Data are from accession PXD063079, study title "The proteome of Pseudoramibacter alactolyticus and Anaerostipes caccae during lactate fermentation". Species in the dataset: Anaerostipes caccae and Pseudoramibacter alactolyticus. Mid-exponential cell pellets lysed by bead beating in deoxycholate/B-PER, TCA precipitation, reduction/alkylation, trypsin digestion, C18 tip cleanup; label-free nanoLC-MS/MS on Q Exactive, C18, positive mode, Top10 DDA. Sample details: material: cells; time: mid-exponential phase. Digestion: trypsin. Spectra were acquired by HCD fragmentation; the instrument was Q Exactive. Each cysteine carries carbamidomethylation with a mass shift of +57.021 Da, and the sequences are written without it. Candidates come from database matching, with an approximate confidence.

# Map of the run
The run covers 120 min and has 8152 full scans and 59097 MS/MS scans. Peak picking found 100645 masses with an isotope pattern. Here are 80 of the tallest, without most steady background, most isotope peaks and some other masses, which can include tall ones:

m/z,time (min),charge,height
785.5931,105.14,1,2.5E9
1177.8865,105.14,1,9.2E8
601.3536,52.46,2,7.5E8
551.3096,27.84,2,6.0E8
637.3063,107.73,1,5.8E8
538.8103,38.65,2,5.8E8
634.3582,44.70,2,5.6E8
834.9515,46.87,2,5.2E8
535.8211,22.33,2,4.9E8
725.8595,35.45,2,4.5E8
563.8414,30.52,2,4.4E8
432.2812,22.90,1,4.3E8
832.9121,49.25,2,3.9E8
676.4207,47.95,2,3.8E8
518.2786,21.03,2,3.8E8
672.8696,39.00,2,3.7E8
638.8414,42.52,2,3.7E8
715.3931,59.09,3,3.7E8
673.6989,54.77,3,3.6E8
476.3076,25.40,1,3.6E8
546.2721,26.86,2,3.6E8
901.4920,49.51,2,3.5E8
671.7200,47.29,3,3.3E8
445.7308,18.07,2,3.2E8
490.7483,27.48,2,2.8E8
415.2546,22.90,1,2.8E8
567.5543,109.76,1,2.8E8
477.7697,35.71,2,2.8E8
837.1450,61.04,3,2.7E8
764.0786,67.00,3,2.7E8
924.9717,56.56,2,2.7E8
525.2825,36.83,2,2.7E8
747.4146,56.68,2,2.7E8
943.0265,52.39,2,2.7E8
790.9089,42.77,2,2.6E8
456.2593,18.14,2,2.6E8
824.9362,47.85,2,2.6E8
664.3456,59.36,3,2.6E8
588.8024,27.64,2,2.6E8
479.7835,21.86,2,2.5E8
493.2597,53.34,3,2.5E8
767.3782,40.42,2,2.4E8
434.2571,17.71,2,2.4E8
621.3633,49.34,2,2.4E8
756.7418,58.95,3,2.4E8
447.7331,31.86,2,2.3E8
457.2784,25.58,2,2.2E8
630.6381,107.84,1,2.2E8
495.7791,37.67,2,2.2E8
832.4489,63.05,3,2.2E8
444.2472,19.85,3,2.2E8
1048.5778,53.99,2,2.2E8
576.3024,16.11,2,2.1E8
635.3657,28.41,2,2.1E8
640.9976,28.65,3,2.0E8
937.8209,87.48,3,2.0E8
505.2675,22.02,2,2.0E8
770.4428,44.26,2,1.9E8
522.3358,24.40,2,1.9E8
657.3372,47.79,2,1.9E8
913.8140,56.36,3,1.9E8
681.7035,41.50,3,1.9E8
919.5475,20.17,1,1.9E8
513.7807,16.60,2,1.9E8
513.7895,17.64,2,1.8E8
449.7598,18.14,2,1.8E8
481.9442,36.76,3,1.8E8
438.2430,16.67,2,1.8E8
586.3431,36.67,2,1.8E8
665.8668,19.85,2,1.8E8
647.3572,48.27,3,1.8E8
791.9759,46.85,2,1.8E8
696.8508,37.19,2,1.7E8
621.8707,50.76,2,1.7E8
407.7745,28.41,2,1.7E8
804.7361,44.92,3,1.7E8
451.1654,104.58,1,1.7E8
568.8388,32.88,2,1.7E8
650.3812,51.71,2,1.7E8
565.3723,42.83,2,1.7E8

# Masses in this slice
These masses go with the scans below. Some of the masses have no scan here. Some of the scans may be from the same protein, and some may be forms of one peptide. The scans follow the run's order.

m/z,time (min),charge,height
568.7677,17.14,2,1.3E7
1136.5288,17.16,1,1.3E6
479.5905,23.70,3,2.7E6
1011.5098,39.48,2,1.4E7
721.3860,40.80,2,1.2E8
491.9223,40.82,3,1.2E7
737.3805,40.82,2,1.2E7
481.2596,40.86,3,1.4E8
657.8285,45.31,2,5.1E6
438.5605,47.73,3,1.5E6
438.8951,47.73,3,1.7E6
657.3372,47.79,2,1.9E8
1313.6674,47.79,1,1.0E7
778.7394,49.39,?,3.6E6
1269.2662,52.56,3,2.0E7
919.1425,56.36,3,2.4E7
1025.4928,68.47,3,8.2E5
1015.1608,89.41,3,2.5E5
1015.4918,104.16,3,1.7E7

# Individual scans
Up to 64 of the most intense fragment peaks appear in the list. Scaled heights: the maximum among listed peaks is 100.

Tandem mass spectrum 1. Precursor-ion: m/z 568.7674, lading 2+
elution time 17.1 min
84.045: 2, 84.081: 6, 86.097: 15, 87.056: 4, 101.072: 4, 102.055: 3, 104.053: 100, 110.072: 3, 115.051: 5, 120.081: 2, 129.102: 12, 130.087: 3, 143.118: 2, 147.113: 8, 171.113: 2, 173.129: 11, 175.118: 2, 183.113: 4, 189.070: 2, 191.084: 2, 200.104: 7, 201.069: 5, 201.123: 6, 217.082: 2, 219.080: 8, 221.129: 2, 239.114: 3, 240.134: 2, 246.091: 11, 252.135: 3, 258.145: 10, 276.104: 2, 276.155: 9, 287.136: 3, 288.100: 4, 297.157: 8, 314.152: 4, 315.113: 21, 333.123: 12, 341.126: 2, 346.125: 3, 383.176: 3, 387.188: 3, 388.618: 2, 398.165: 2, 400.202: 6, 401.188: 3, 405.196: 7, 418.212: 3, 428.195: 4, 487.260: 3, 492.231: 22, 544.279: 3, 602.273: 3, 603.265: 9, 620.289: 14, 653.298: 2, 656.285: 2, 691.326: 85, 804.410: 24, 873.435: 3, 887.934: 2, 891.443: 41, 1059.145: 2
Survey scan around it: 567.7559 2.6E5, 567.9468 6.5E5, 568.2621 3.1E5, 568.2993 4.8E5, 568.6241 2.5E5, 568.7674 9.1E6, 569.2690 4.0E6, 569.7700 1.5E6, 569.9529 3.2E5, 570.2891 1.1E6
Possible peptides:
1. GGMSIAQSEEK (prob. 0.99)
From: Pyruvate:ferredoxin oxidoreductase (nifJ, B0MBA7, Anaerostipes caccae)
Ions assigned:
147.113: y1
276.155: y2
405.196: y3
492.231: y4
620.289: y5
691.326: y6
804.410: y7
891.443: y8
115.051: b2
246.091: b3
333.123: b4
129.102: y1-H2O
130.087: y1-NH3
258.145: y2-H2O
387.188: y3-H2O
602.273: y5-H2O
603.265: y5-NH3
873.435: y8-H2O
315.113: b4-H2O
428.195: b5-H2O
87.056: a2
173.129: internal SI-CO
183.113: internal SI-H2O
189.070: internal GM
191.084: internal MS-CO
200.104: internal AQ
201.069: internal MS-H2O
201.123: internal SI
217.082: internal SE
219.080: internal MS
276.104: internal GMS
287.136: internal AQS
346.125: internal SEE
84.045: immonium E-H2O
84.081: immonium K-NH3
86.097: immonium L/I
101.072: immonium Q
102.055: immonium E
104.053: immonium M

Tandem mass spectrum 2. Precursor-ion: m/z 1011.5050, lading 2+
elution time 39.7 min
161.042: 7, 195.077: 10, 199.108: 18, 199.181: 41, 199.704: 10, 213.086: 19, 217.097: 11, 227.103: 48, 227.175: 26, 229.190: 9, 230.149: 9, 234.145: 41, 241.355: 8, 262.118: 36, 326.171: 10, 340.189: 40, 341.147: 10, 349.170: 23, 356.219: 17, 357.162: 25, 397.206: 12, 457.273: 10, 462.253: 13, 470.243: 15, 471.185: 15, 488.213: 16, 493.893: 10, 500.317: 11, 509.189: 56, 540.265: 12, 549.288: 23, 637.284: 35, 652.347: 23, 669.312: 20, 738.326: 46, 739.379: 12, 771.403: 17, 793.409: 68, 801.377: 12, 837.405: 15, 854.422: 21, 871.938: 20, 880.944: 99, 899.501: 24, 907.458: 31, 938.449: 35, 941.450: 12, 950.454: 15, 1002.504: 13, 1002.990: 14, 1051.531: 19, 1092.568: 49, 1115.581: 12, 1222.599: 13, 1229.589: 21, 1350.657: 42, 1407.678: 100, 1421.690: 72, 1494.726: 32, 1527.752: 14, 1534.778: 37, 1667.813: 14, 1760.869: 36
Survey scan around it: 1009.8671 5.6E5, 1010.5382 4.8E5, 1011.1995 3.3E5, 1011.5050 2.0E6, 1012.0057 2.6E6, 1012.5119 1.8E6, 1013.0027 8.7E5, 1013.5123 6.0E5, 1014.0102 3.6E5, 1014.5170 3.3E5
Possible peptides:
1. FNPELAEEGKNPFSLDSK (prob. 0.90)
From: Pyruvate:ferredoxin oxidoreductase (nifJ, B0MBA7, Anaerostipes caccae)
Ions assigned:
234.145: y2
349.170: y3
462.253: y4
549.288: y5
793.409: y7
907.458: y8
1092.568: y10
1350.657: y12
1421.690: y13
1534.778: y14
1760.869: y16
880.944: y16(2+)
262.118: b2
488.213: b4
801.377: b7
1229.589: b11
837.405: b15(2+)
938.449: b17(2+)
871.938: y16-H2O(2+)
471.185: b4-NH3
1002.504: prec-H2O(2+)
1002.990: prec-NH3(2+)
199.108: internal PE-CO
227.103: internal PE
340.189: internal PEL
341.147: internal NPE
540.265: internal PELAE
669.312: internal PELAEE

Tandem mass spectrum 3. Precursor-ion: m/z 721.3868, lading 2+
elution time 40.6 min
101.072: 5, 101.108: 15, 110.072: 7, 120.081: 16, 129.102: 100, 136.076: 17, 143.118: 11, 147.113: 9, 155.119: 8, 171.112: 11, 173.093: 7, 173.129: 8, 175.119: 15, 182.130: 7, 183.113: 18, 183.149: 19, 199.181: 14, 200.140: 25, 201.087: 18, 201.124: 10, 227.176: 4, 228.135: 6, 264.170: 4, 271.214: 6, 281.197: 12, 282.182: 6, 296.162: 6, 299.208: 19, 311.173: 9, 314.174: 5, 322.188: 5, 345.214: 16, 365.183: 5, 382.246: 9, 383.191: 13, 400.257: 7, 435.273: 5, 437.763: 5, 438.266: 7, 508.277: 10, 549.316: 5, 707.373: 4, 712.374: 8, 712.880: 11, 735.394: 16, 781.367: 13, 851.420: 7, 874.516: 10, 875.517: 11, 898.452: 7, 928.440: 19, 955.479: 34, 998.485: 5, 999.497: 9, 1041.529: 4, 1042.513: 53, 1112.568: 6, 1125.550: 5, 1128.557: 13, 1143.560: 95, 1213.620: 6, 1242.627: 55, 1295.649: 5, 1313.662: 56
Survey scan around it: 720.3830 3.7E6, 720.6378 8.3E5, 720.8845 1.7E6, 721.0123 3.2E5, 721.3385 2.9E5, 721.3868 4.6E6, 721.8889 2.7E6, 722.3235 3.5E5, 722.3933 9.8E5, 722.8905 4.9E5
Possible peptides:
1. KAVTSGYWNLFR (prob. 0.99)
From: Pyruvate:ferredoxin oxidoreductase (nifJ, B0MBA7, Anaerostipes caccae)
Ions assigned:
175.119: y1
322.188: y2
435.273: y3
549.316: y4
735.394: y5
898.452: y6
955.479: y7
1042.513: y8
1143.560: y9
1242.627: y10
1313.662: y11
200.140: b2
299.208: b3
400.257: b4
707.373: b7
1125.550: y9-H2O
1295.649: y11-H2O
182.130: b2-H2O
183.113: b2-NH3
281.197: b3-H2O
282.182: b3-NH3
382.246: b4-H2O
101.108: a1
271.214: a3
712.374: prec-H2O(2+)
143.118: internal AV-CO
171.112: internal AV
173.129: internal VT-CO
201.124: internal VT
228.135: internal NL
120.081: immonium F
136.076: immonium Y
712.880: prec-H2O(2+) 13C

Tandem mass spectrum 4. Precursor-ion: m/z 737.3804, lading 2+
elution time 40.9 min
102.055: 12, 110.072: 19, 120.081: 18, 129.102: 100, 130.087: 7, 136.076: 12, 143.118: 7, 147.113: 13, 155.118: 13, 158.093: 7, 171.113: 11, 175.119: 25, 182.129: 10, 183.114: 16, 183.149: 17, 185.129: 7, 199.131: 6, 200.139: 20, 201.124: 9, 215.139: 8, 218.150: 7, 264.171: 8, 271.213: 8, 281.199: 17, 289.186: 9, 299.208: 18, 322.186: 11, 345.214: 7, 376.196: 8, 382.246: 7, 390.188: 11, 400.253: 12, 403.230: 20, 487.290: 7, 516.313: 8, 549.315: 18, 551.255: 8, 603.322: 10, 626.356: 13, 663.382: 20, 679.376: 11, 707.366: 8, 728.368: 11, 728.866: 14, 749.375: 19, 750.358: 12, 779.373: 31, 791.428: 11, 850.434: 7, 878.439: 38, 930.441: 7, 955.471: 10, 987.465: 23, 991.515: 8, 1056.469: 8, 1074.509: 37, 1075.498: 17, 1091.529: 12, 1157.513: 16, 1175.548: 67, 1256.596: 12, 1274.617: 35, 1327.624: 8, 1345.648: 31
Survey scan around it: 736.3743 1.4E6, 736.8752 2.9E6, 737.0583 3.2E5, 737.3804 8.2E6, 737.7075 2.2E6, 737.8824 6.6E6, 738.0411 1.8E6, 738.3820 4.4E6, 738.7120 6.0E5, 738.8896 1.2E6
Compared with scan 3, the neutral mass is about 31.99 Da heavier. Recurring here: that scan's b2, b3, b4, b7, y1, y2 and y4. Shifted by that mass: scan 3's y6 to 930.441, y7 to 987.465, y8 to 1074.509, y9 to 1175.548, y10 to 1274.617.
Possible peptides:
1. KAVTSGYW[+31.9898]NLFR (prob. 0.90)
From: Pyruvate:ferredoxin oxidoreductase (nifJ, B0MBA7, Anaerostipes caccae)
Ions assigned:
175.119: y1
322.186: y2
549.315: y4
930.441: y6
987.465: y7
1074.509: y8
1175.548: y9
1274.617: y10
1345.648: y11
200.139: b2
299.208: b3
400.253: b4
487.290: b5
707.366: b7
158.093: y1-NH3
750.358: y5-NH3
1056.469: y8-H2O
1256.596: y10-H2O
1327.624: y11-H2O
182.129: b2-H2O
183.114: b2-NH3
281.199: b3-H2O
382.246: b4-H2O
271.213: a3
679.376: a7
728.368: prec-H2O(2+)
728.866: prec-NH3(2+)
143.118: internal AV-CO
171.113: internal AV
201.124: internal VT
120.081: immonium F
136.076: immonium Y

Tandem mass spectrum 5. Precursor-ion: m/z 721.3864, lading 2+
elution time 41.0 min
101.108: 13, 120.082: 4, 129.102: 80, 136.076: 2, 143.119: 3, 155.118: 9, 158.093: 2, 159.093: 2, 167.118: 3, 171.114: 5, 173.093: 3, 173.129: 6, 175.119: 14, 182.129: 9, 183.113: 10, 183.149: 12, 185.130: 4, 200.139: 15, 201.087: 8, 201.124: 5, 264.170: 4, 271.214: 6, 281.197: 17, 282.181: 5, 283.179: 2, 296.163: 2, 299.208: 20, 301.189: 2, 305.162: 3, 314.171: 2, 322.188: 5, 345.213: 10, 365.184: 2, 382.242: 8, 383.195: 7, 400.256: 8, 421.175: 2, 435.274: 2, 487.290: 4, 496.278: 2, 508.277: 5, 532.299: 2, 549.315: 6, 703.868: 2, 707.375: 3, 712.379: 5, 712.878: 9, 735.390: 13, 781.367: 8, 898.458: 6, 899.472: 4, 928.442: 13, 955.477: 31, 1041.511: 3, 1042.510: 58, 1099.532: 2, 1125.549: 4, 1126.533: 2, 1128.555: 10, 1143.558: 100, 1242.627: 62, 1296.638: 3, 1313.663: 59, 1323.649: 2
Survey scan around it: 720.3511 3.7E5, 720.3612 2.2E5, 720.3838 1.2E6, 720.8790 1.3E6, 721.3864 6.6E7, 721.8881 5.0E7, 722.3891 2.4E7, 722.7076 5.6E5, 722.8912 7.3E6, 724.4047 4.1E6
Same precursor as scan 3 and at about the same time. Recurring here: scan 3's y4, y5, y6, y7, y8, y9, y10 and y11.
Possible peptides:
1. KAVTSGYWNLFR (prob. 0.99)
From: Pyruvate:ferredoxin oxidoreductase (nifJ, B0MBA7, Anaerostipes caccae)
Ions assigned:
175.119: y1
322.188: y2
435.274: y3
549.315: y4
735.390: y5
898.458: y6
955.477: y7
1042.510: y8
1143.558: y9
1242.627: y10
1313.663: y11
200.139: b2
299.208: b3
400.256: b4
487.290: b5
707.375: b7
158.093: y1-NH3
305.162: y2-NH3
1125.549: y9-H2O
1126.533: y9-NH3
1296.638: y11-NH3
182.129: b2-H2O
183.113: b2-NH3
281.197: b3-H2O
282.181: b3-NH3
382.242: b4-H2O
101.108: a1
271.214: a3
712.379: prec-H2O(2+)
143.119: internal AV-CO
171.114: internal AV
173.129: internal VT-CO
201.124: internal VT
120.082: immonium F
136.076: immonium Y
159.093: immonium W

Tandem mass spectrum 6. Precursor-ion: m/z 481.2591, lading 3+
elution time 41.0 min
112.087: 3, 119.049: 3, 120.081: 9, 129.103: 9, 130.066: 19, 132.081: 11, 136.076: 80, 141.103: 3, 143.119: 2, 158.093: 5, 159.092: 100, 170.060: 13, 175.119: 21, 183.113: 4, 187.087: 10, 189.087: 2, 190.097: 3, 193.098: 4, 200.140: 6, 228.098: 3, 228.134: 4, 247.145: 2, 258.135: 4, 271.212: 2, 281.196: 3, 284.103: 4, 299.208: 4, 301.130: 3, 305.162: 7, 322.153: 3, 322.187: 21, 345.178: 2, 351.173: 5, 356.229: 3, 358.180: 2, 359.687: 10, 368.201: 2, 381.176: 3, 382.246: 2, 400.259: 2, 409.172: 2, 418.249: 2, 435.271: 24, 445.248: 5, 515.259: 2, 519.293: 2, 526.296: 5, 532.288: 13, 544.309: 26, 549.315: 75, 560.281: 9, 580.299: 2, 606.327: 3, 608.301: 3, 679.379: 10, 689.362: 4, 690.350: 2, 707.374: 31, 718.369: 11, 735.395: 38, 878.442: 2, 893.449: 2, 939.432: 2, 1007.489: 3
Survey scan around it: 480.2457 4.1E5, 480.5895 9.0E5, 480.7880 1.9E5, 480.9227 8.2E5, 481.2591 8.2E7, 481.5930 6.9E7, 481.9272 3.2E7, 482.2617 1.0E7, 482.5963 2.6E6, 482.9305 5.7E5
Same neutral mass as scan 5, at another charge and at about the same time. The peaks in common include that scan's b3, b4, b7, y1, y2, y3, y4 and y5.
Possible peptides:
1. KAVTSGYWNLFR (prob. 0.99)
From: Pyruvate:ferredoxin oxidoreductase (nifJ, B0MBA7, Anaerostipes caccae)
Ions assigned:
175.119: y1
322.187: y2
435.271: y3
549.315: y4
735.395: y5
368.201: y5(2+)
200.140: b2
299.208: b3
400.259: b4
544.309: b6
707.374: b7
893.449: b8
1007.489: b9
158.093: y1-NH3
305.162: y2-NH3
418.249: y3-NH3
532.288: y4-NH3
718.369: y5-NH3
359.687: y5-NH3(2+)
183.113: b2-NH3
281.196: b3-H2O
141.103: b3-H2O(2+)
382.246: b4-H2O
526.296: b6-H2O
689.362: b7-H2O
690.350: b7-NH3
271.212: a3
679.379: a7
189.087: internal TS
228.134: internal NL
301.130: internal WN
345.178: internal VTSG
409.172: internal TSGY
112.087: immonium R-NH3
120.081: immonium F
136.076: immonium Y
159.092: immonium W

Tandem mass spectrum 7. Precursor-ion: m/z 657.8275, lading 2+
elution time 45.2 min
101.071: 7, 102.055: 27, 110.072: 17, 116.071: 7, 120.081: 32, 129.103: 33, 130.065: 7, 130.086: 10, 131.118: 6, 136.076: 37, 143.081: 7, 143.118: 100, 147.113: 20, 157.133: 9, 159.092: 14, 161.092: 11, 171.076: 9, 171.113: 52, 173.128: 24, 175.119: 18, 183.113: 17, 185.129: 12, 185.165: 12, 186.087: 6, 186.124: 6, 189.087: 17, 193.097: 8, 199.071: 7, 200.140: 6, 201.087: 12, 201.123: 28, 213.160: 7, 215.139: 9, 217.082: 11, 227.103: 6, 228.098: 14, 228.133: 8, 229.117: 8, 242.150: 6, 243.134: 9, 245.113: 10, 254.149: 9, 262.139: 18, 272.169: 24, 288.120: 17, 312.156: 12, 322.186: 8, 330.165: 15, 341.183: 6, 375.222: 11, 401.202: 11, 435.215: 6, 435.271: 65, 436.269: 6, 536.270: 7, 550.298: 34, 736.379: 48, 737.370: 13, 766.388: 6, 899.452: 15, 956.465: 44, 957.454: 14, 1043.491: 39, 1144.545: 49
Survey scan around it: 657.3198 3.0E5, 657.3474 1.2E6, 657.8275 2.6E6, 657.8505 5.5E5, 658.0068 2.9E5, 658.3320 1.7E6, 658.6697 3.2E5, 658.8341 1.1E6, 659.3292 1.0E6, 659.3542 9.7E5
Relative to scan 6, this peptide measures about 127.12 Da lighter. The peaks in common include scan 6's y1, y2 and y3.
Possible peptides:
1. AVTSGYWN[+0.9840]LFR (prob. 0.99)
From: Pyruvate:ferredoxin oxidoreductase (nifJ, B0MBA7, Anaerostipes caccae)
Ions assigned:
175.119: y1
322.186: y2
435.271: y3
550.298: y4
736.379: y5
899.452: y6
956.465: y7
1043.491: y8
1144.545: y9
171.113: b2
254.149: b3-H2O
341.183: b4-H2O
143.118: a2
161.092: internal TS-CO
171.076: internal TS-H2O
173.128: internal VT-CO
183.113: internal VT-H2O
189.087: internal TS
201.123: internal VT
229.117: internal N[+0.9840]L
120.081: immonium F
136.076: immonium Y
159.092: immonium W

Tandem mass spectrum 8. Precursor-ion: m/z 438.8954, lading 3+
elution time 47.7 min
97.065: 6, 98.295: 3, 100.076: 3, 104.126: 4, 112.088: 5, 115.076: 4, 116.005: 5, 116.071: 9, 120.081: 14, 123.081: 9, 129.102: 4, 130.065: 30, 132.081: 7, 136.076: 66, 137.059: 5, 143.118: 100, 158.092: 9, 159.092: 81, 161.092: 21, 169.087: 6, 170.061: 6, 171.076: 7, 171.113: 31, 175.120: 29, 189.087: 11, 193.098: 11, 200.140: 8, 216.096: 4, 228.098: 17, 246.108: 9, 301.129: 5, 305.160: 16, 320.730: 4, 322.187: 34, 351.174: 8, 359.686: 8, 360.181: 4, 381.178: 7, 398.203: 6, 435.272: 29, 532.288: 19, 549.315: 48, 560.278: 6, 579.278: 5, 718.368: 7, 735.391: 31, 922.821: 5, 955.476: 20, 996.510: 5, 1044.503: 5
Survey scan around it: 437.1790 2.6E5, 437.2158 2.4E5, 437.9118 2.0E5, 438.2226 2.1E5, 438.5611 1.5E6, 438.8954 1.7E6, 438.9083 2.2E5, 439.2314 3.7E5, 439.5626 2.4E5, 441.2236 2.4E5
Possible peptides:
1. AVTSGYWNLFR at M+1 (prob. 0.99)
From: Pyruvate:ferredoxin oxidoreductase (nifJ, B0MBA7, Anaerostipes caccae)
Ions assigned:
175.120: y1
322.187: y2
435.272: y3
549.315: y4
735.391: y5
955.476: y7
171.113: b2
579.278: b6
158.092: y1-NH3
305.160: y2-NH3
532.288: y4-NH3
718.368: y5-NH3
359.686: y5-NH3(2+)
398.203: b5-H2O
143.118: a2
161.092: internal TS-CO
171.076: internal TS-H2O
189.087: internal TS
228.098: internal TSG-H2O
246.108: internal TSG
301.129: internal WN
112.088: immonium R-NH3
120.081: immonium F
136.076: immonium Y
159.092: immonium W

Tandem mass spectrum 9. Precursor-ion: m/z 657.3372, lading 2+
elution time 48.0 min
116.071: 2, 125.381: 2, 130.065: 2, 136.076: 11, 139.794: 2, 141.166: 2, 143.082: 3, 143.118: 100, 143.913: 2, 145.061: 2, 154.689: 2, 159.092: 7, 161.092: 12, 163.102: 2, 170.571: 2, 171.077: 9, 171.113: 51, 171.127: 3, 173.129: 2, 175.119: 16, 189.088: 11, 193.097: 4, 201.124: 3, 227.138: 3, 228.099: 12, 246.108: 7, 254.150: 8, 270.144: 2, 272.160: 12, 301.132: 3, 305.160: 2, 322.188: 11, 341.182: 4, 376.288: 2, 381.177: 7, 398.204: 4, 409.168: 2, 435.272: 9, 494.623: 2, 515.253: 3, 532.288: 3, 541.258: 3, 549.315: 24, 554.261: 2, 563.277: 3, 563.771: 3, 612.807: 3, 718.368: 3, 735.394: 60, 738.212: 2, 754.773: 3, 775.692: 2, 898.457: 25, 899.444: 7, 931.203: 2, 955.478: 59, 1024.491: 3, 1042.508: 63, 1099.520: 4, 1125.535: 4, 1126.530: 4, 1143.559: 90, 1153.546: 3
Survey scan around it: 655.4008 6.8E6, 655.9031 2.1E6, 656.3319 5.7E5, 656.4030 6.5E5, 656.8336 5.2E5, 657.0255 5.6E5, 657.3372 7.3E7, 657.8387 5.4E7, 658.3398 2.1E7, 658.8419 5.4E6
Relative to scan 7, the neutral mass is about 0.98 Da lighter. Recurring here: scan 7's b2, y1, y2 and y3. Shifted by that mass: that scan's y4 to 549.315, y5 to 735.394, y6 to 898.457, y7 to 955.478, y8 to 1042.508.
Possible peptides:
1. AVTSGYWNLFR (prob. 0.99)
From: Pyruvate:ferredoxin oxidoreductase (nifJ, B0MBA7, Anaerostipes caccae)
Ions assigned:
175.119: y1
322.188: y2
435.272: y3
549.315: y4
735.394: y5
898.457: y6
955.478: y7
1042.508: y8
1143.559: y9
171.113: b2
272.160: b3
305.160: y2-NH3
532.288: y4-NH3
718.368: y5-NH3
1126.530: y9-NH3
563.277: y9-H2O(2+)
563.771: y9-NH3(2+)
612.807: y10-H2O(2+)
254.150: b3-H2O
341.182: b4-H2O
398.204: b5-H2O
143.118: a2
145.061: internal SG
161.092: internal TS-CO
171.077: internal TS-H2O
173.129: internal VT-CO
189.088: internal TS
201.124: internal VT
228.099: internal TSG-H2O
246.108: internal TSG
301.132: internal WN
136.076: immonium Y
159.092: immonium W

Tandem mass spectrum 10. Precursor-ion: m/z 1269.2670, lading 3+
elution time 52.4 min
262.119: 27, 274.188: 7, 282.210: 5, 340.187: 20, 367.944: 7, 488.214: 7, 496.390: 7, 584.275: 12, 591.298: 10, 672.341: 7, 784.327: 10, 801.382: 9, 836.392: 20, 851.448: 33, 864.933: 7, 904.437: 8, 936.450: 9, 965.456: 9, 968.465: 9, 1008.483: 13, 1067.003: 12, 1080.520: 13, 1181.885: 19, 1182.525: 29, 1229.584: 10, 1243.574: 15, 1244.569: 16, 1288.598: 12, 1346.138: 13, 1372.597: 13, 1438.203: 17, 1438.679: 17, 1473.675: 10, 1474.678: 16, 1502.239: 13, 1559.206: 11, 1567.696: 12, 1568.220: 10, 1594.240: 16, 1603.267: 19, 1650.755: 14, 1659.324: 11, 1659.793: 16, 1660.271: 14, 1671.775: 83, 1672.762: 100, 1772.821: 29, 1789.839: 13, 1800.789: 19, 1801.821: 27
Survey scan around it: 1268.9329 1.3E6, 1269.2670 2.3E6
Possible peptides:
1. FNPELAEEGKNPFSLDSKEPTTEYNDFIMGEVR at M+2 (prob. 0.98)
From: Pyruvate:ferredoxin oxidoreductase (nifJ, B0MBA7, Anaerostipes caccae)
Ions assigned:
274.188: y2
591.298: y5
851.448: y7
1080.520: y9
1243.574: y10
1372.597: y11
1671.775: y14
836.392: y14(2+)
1800.789: y15
1008.483: y17(2+)
262.119: b2
488.214: b4
672.341: b6
801.382: b7
1229.584: b11
1473.675: b13
1067.003: b19(2+)
1672.762: b29(2+)
584.275: b5-NH3
340.187: internal PEL
1244.569: y10 13C
1474.678: b13 13C

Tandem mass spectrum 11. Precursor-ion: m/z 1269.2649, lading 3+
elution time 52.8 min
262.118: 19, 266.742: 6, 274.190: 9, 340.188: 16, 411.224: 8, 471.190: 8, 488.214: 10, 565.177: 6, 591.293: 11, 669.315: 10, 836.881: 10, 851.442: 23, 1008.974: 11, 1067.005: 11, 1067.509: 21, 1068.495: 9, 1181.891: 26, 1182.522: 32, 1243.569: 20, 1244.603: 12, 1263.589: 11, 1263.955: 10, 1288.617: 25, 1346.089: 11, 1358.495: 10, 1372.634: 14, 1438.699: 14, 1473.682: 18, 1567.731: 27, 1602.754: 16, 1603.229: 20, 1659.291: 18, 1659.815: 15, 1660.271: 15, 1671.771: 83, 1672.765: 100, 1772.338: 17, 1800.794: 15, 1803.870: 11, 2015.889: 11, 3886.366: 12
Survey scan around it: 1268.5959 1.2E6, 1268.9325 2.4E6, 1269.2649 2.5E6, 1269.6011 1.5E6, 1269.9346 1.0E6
Possible peptides:
1. FNPELAEEGKN[+0.9840]PFSLDSKEPTTEYNDFIMGEVR at M+1 (prob. 0.85)
From: Pyruvate:ferredoxin oxidoreductase (nifJ, B0MBA7, Anaerostipes caccae)
Ions assigned:
274.190: y2
591.293: y5
851.442: y7
1243.569: y10
1372.634: y11
1473.682: y12
1671.771: y14
1800.794: y15
1602.754: y28(2+)
1659.291: y29(2+)
1772.338: y31(2+)
1181.891: y31(3+)
262.118: b2
488.214: b4
1067.509: b19(2+)
471.190: b4-NH3
340.188: internal PEL
411.224: internal PELA
669.315: internal PELAEE
1672.765: y14 13C

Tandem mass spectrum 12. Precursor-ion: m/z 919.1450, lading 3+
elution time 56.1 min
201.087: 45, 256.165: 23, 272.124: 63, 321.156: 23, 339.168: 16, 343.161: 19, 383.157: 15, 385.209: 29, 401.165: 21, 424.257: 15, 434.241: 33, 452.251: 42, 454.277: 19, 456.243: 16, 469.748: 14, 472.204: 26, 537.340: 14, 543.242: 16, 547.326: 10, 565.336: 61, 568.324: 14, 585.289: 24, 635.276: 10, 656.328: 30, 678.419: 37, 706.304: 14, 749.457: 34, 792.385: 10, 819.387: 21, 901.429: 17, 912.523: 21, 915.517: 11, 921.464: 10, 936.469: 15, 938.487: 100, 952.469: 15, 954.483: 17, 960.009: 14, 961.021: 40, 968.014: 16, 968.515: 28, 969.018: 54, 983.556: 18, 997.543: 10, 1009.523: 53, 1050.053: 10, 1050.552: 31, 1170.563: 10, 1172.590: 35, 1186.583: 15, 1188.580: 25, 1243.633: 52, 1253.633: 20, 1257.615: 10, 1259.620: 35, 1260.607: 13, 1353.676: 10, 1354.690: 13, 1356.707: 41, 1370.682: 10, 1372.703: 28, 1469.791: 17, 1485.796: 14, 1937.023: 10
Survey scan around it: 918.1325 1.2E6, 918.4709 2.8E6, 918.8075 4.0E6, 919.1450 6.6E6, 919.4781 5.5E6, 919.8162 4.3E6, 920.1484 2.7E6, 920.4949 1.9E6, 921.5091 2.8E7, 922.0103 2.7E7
Possible peptides:
1. AIAEAEAYP[+15.9949]GPSLIIAYAPCINHGIK (prob. 0.65)
From: Pyruvate:ferredoxin oxidoreductase (nifJ, B0MBA7, Anaerostipes caccae), if the peptide is right
Ions assigned:
454.277: y4
568.324: y5
938.487: y8
469.748: y8(2+)
1009.523: y9
1172.590: y10
1243.633: y11
1356.707: y12
1469.791: y13
1937.023: y18
969.018: y18(2+)
1050.552: y19(2+)
256.165: b3
385.209: b4
456.243: b5
585.289: b6
656.328: b7
819.387: b8
921.464: y8-NH3
960.009: y18-H2O(2+)
272.124: internal AEA
401.165: internal AEAE

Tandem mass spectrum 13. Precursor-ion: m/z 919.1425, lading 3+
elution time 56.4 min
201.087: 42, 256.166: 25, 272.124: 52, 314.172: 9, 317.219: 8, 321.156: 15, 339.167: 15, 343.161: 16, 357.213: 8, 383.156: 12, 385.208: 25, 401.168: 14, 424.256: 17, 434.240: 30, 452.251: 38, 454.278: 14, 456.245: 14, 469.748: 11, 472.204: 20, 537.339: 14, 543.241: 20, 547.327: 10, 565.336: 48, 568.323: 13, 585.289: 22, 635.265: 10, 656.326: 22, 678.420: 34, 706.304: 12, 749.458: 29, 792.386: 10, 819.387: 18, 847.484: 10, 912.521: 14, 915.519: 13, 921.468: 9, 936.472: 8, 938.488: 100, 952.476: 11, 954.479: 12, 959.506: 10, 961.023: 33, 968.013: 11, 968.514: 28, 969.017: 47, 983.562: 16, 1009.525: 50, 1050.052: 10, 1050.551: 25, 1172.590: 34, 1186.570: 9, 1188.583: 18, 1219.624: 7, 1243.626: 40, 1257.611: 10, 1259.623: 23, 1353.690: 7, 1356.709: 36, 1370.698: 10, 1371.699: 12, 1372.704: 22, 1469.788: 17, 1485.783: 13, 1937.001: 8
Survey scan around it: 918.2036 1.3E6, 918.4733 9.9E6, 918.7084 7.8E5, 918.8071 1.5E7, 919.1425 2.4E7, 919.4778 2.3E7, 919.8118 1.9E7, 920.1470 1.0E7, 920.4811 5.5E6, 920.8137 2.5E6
Possible peptides:
1. AIAEAEAYP[+15.9949]GPSLIIAYAPCINHGIK (prob. 0.70)
From: Pyruvate:ferredoxin oxidoreductase (nifJ, B0MBA7, Anaerostipes caccae), if the peptide is right
Ions assigned:
317.219: y3
454.278: y4
568.323: y5
938.488: y8
469.748: y8(2+)
1009.525: y9
1172.590: y10
1243.626: y11
1356.709: y12
1469.788: y13
969.017: y18(2+)
1050.551: y19(2+)
256.166: b3
385.208: b4
456.245: b5
585.289: b6
656.326: b7
819.387: b8
921.468: y8-NH3
357.213: a4
201.087: internal AE
272.124: internal AEA
314.172: internal IAE
401.168: internal AEAE

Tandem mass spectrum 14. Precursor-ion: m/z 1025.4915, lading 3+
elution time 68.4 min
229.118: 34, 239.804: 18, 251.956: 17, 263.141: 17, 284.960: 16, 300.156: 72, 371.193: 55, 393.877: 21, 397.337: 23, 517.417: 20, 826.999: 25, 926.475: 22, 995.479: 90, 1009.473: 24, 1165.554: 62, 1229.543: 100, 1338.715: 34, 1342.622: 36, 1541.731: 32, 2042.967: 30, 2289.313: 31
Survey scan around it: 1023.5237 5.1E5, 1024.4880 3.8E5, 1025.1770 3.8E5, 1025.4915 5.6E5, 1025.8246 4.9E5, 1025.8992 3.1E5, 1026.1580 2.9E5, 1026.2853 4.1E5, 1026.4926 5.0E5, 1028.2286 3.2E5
Possible peptides:
1. DLAAIAM[+15.9949]SYGYVYVAQISM[+15.9949]GADYNQTVK (prob. 0.90)
From: Pyruvate:ferredoxin oxidoreductase (nifJ, B0MBA7, Anaerostipes caccae)
Ions assigned:
995.479: y9
1229.543: y11
1342.622: y12
1541.731: y14
229.118: b2
300.156: b3
371.193: b4
1009.473: b10
1165.554: y11-CH4SO
263.141: internal YV

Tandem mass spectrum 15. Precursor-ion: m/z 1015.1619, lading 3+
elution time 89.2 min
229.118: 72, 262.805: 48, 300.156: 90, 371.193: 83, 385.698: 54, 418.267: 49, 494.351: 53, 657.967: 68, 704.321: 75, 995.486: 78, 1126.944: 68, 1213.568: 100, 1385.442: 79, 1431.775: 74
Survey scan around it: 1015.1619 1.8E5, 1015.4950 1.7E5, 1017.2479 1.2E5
Possible peptides:
1. DLAAIAMSYGYVYVAQISMGADYNQTVK at M+1 (prob. 0.60)
From: Pyruvate:ferredoxin oxidoreductase (nifJ, B0MBA7, Anaerostipes caccae), if the peptide is right
Ions assigned:
995.486: y9
1213.568: y11
229.118: b2
300.156: b3
371.193: b4

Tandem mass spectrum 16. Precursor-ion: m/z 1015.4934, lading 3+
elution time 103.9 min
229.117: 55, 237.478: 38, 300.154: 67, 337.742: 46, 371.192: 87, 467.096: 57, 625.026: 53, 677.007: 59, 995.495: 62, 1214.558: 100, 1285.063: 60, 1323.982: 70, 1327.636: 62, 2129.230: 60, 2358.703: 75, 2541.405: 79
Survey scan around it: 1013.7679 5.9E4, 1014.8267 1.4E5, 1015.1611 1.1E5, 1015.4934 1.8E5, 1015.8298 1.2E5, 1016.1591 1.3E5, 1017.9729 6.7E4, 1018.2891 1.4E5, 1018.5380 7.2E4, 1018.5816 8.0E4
Possible peptides:
1. DLAAIAMSYGYVYVAQISMGADYNQTVK at M+2 (prob. 0.55)
From: Pyruvate:ferredoxin oxidoreductase (nifJ, B0MBA7, Anaerostipes caccae), if the peptide is right
Ions assigned:
995.495: y9
229.117: b2
300.154: b3
371.192: b4
1327.636: y24-H2O(2+)

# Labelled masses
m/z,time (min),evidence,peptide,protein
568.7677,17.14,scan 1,GGMSIAQSEEK,nifJ
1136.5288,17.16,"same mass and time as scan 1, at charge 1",GGMSIAQSEEK,nifJ
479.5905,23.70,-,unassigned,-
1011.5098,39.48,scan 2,FNPELAEEGKNPFSLDSK,nifJ
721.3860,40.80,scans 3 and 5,KAVTSGYWNLFR,nifJ
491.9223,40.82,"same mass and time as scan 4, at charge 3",KAVTSGYW[+31.9898]NLFR,nifJ
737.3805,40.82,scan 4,KAVTSGYW[+31.9898]NLFR,nifJ
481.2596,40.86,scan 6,KAVTSGYWNLFR,nifJ
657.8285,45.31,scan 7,AVTSGYWN[+0.9840]LFR,nifJ
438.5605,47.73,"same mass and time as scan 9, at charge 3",AVTSGYWNLFR,nifJ
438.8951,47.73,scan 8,AVTSGYWNLFR at M+1,nifJ
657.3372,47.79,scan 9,AVTSGYWNLFR,nifJ
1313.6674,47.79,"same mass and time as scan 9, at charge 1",AVTSGYWNLFR,nifJ
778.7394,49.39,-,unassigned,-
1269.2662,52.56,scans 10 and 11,FNPELAEEGKNPFSLDSKEPTTEYNDFIMGEVR at M+2,nifJ
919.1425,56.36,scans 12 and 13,AIAEAEAYP[+15.9949]GPSLIIAYAPCINHGIK (uncertain),"nifJ, if the peptide is right"
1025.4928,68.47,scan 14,DLAAIAM[+15.9949]SYGYVYVAQISM[+15.9949]GADYNQTVK,nifJ
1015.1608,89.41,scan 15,DLAAIAMSYGYVYVAQISMGADYNQTVK at M+1 (uncertain),"nifJ, if the peptide is right"
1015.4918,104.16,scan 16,DLAAIAMSYGYVYVAQISMGADYNQTVK at M+2 (uncertain),"nifJ, if the peptide is right"

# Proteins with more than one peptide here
- Scans 1, 2, 3, 4, 5, 6, 7, 8, 9, 10, 11 and 14: 6 peptides of Pyruvate:ferredoxin oxidoreductase (nifJ, B0MBA7, Anaerostipes caccae). These scans cover residues 1029-1056 and 1083-1138 of its 1174 residues. Scans 12, 13, 15 and 16 may belong here too.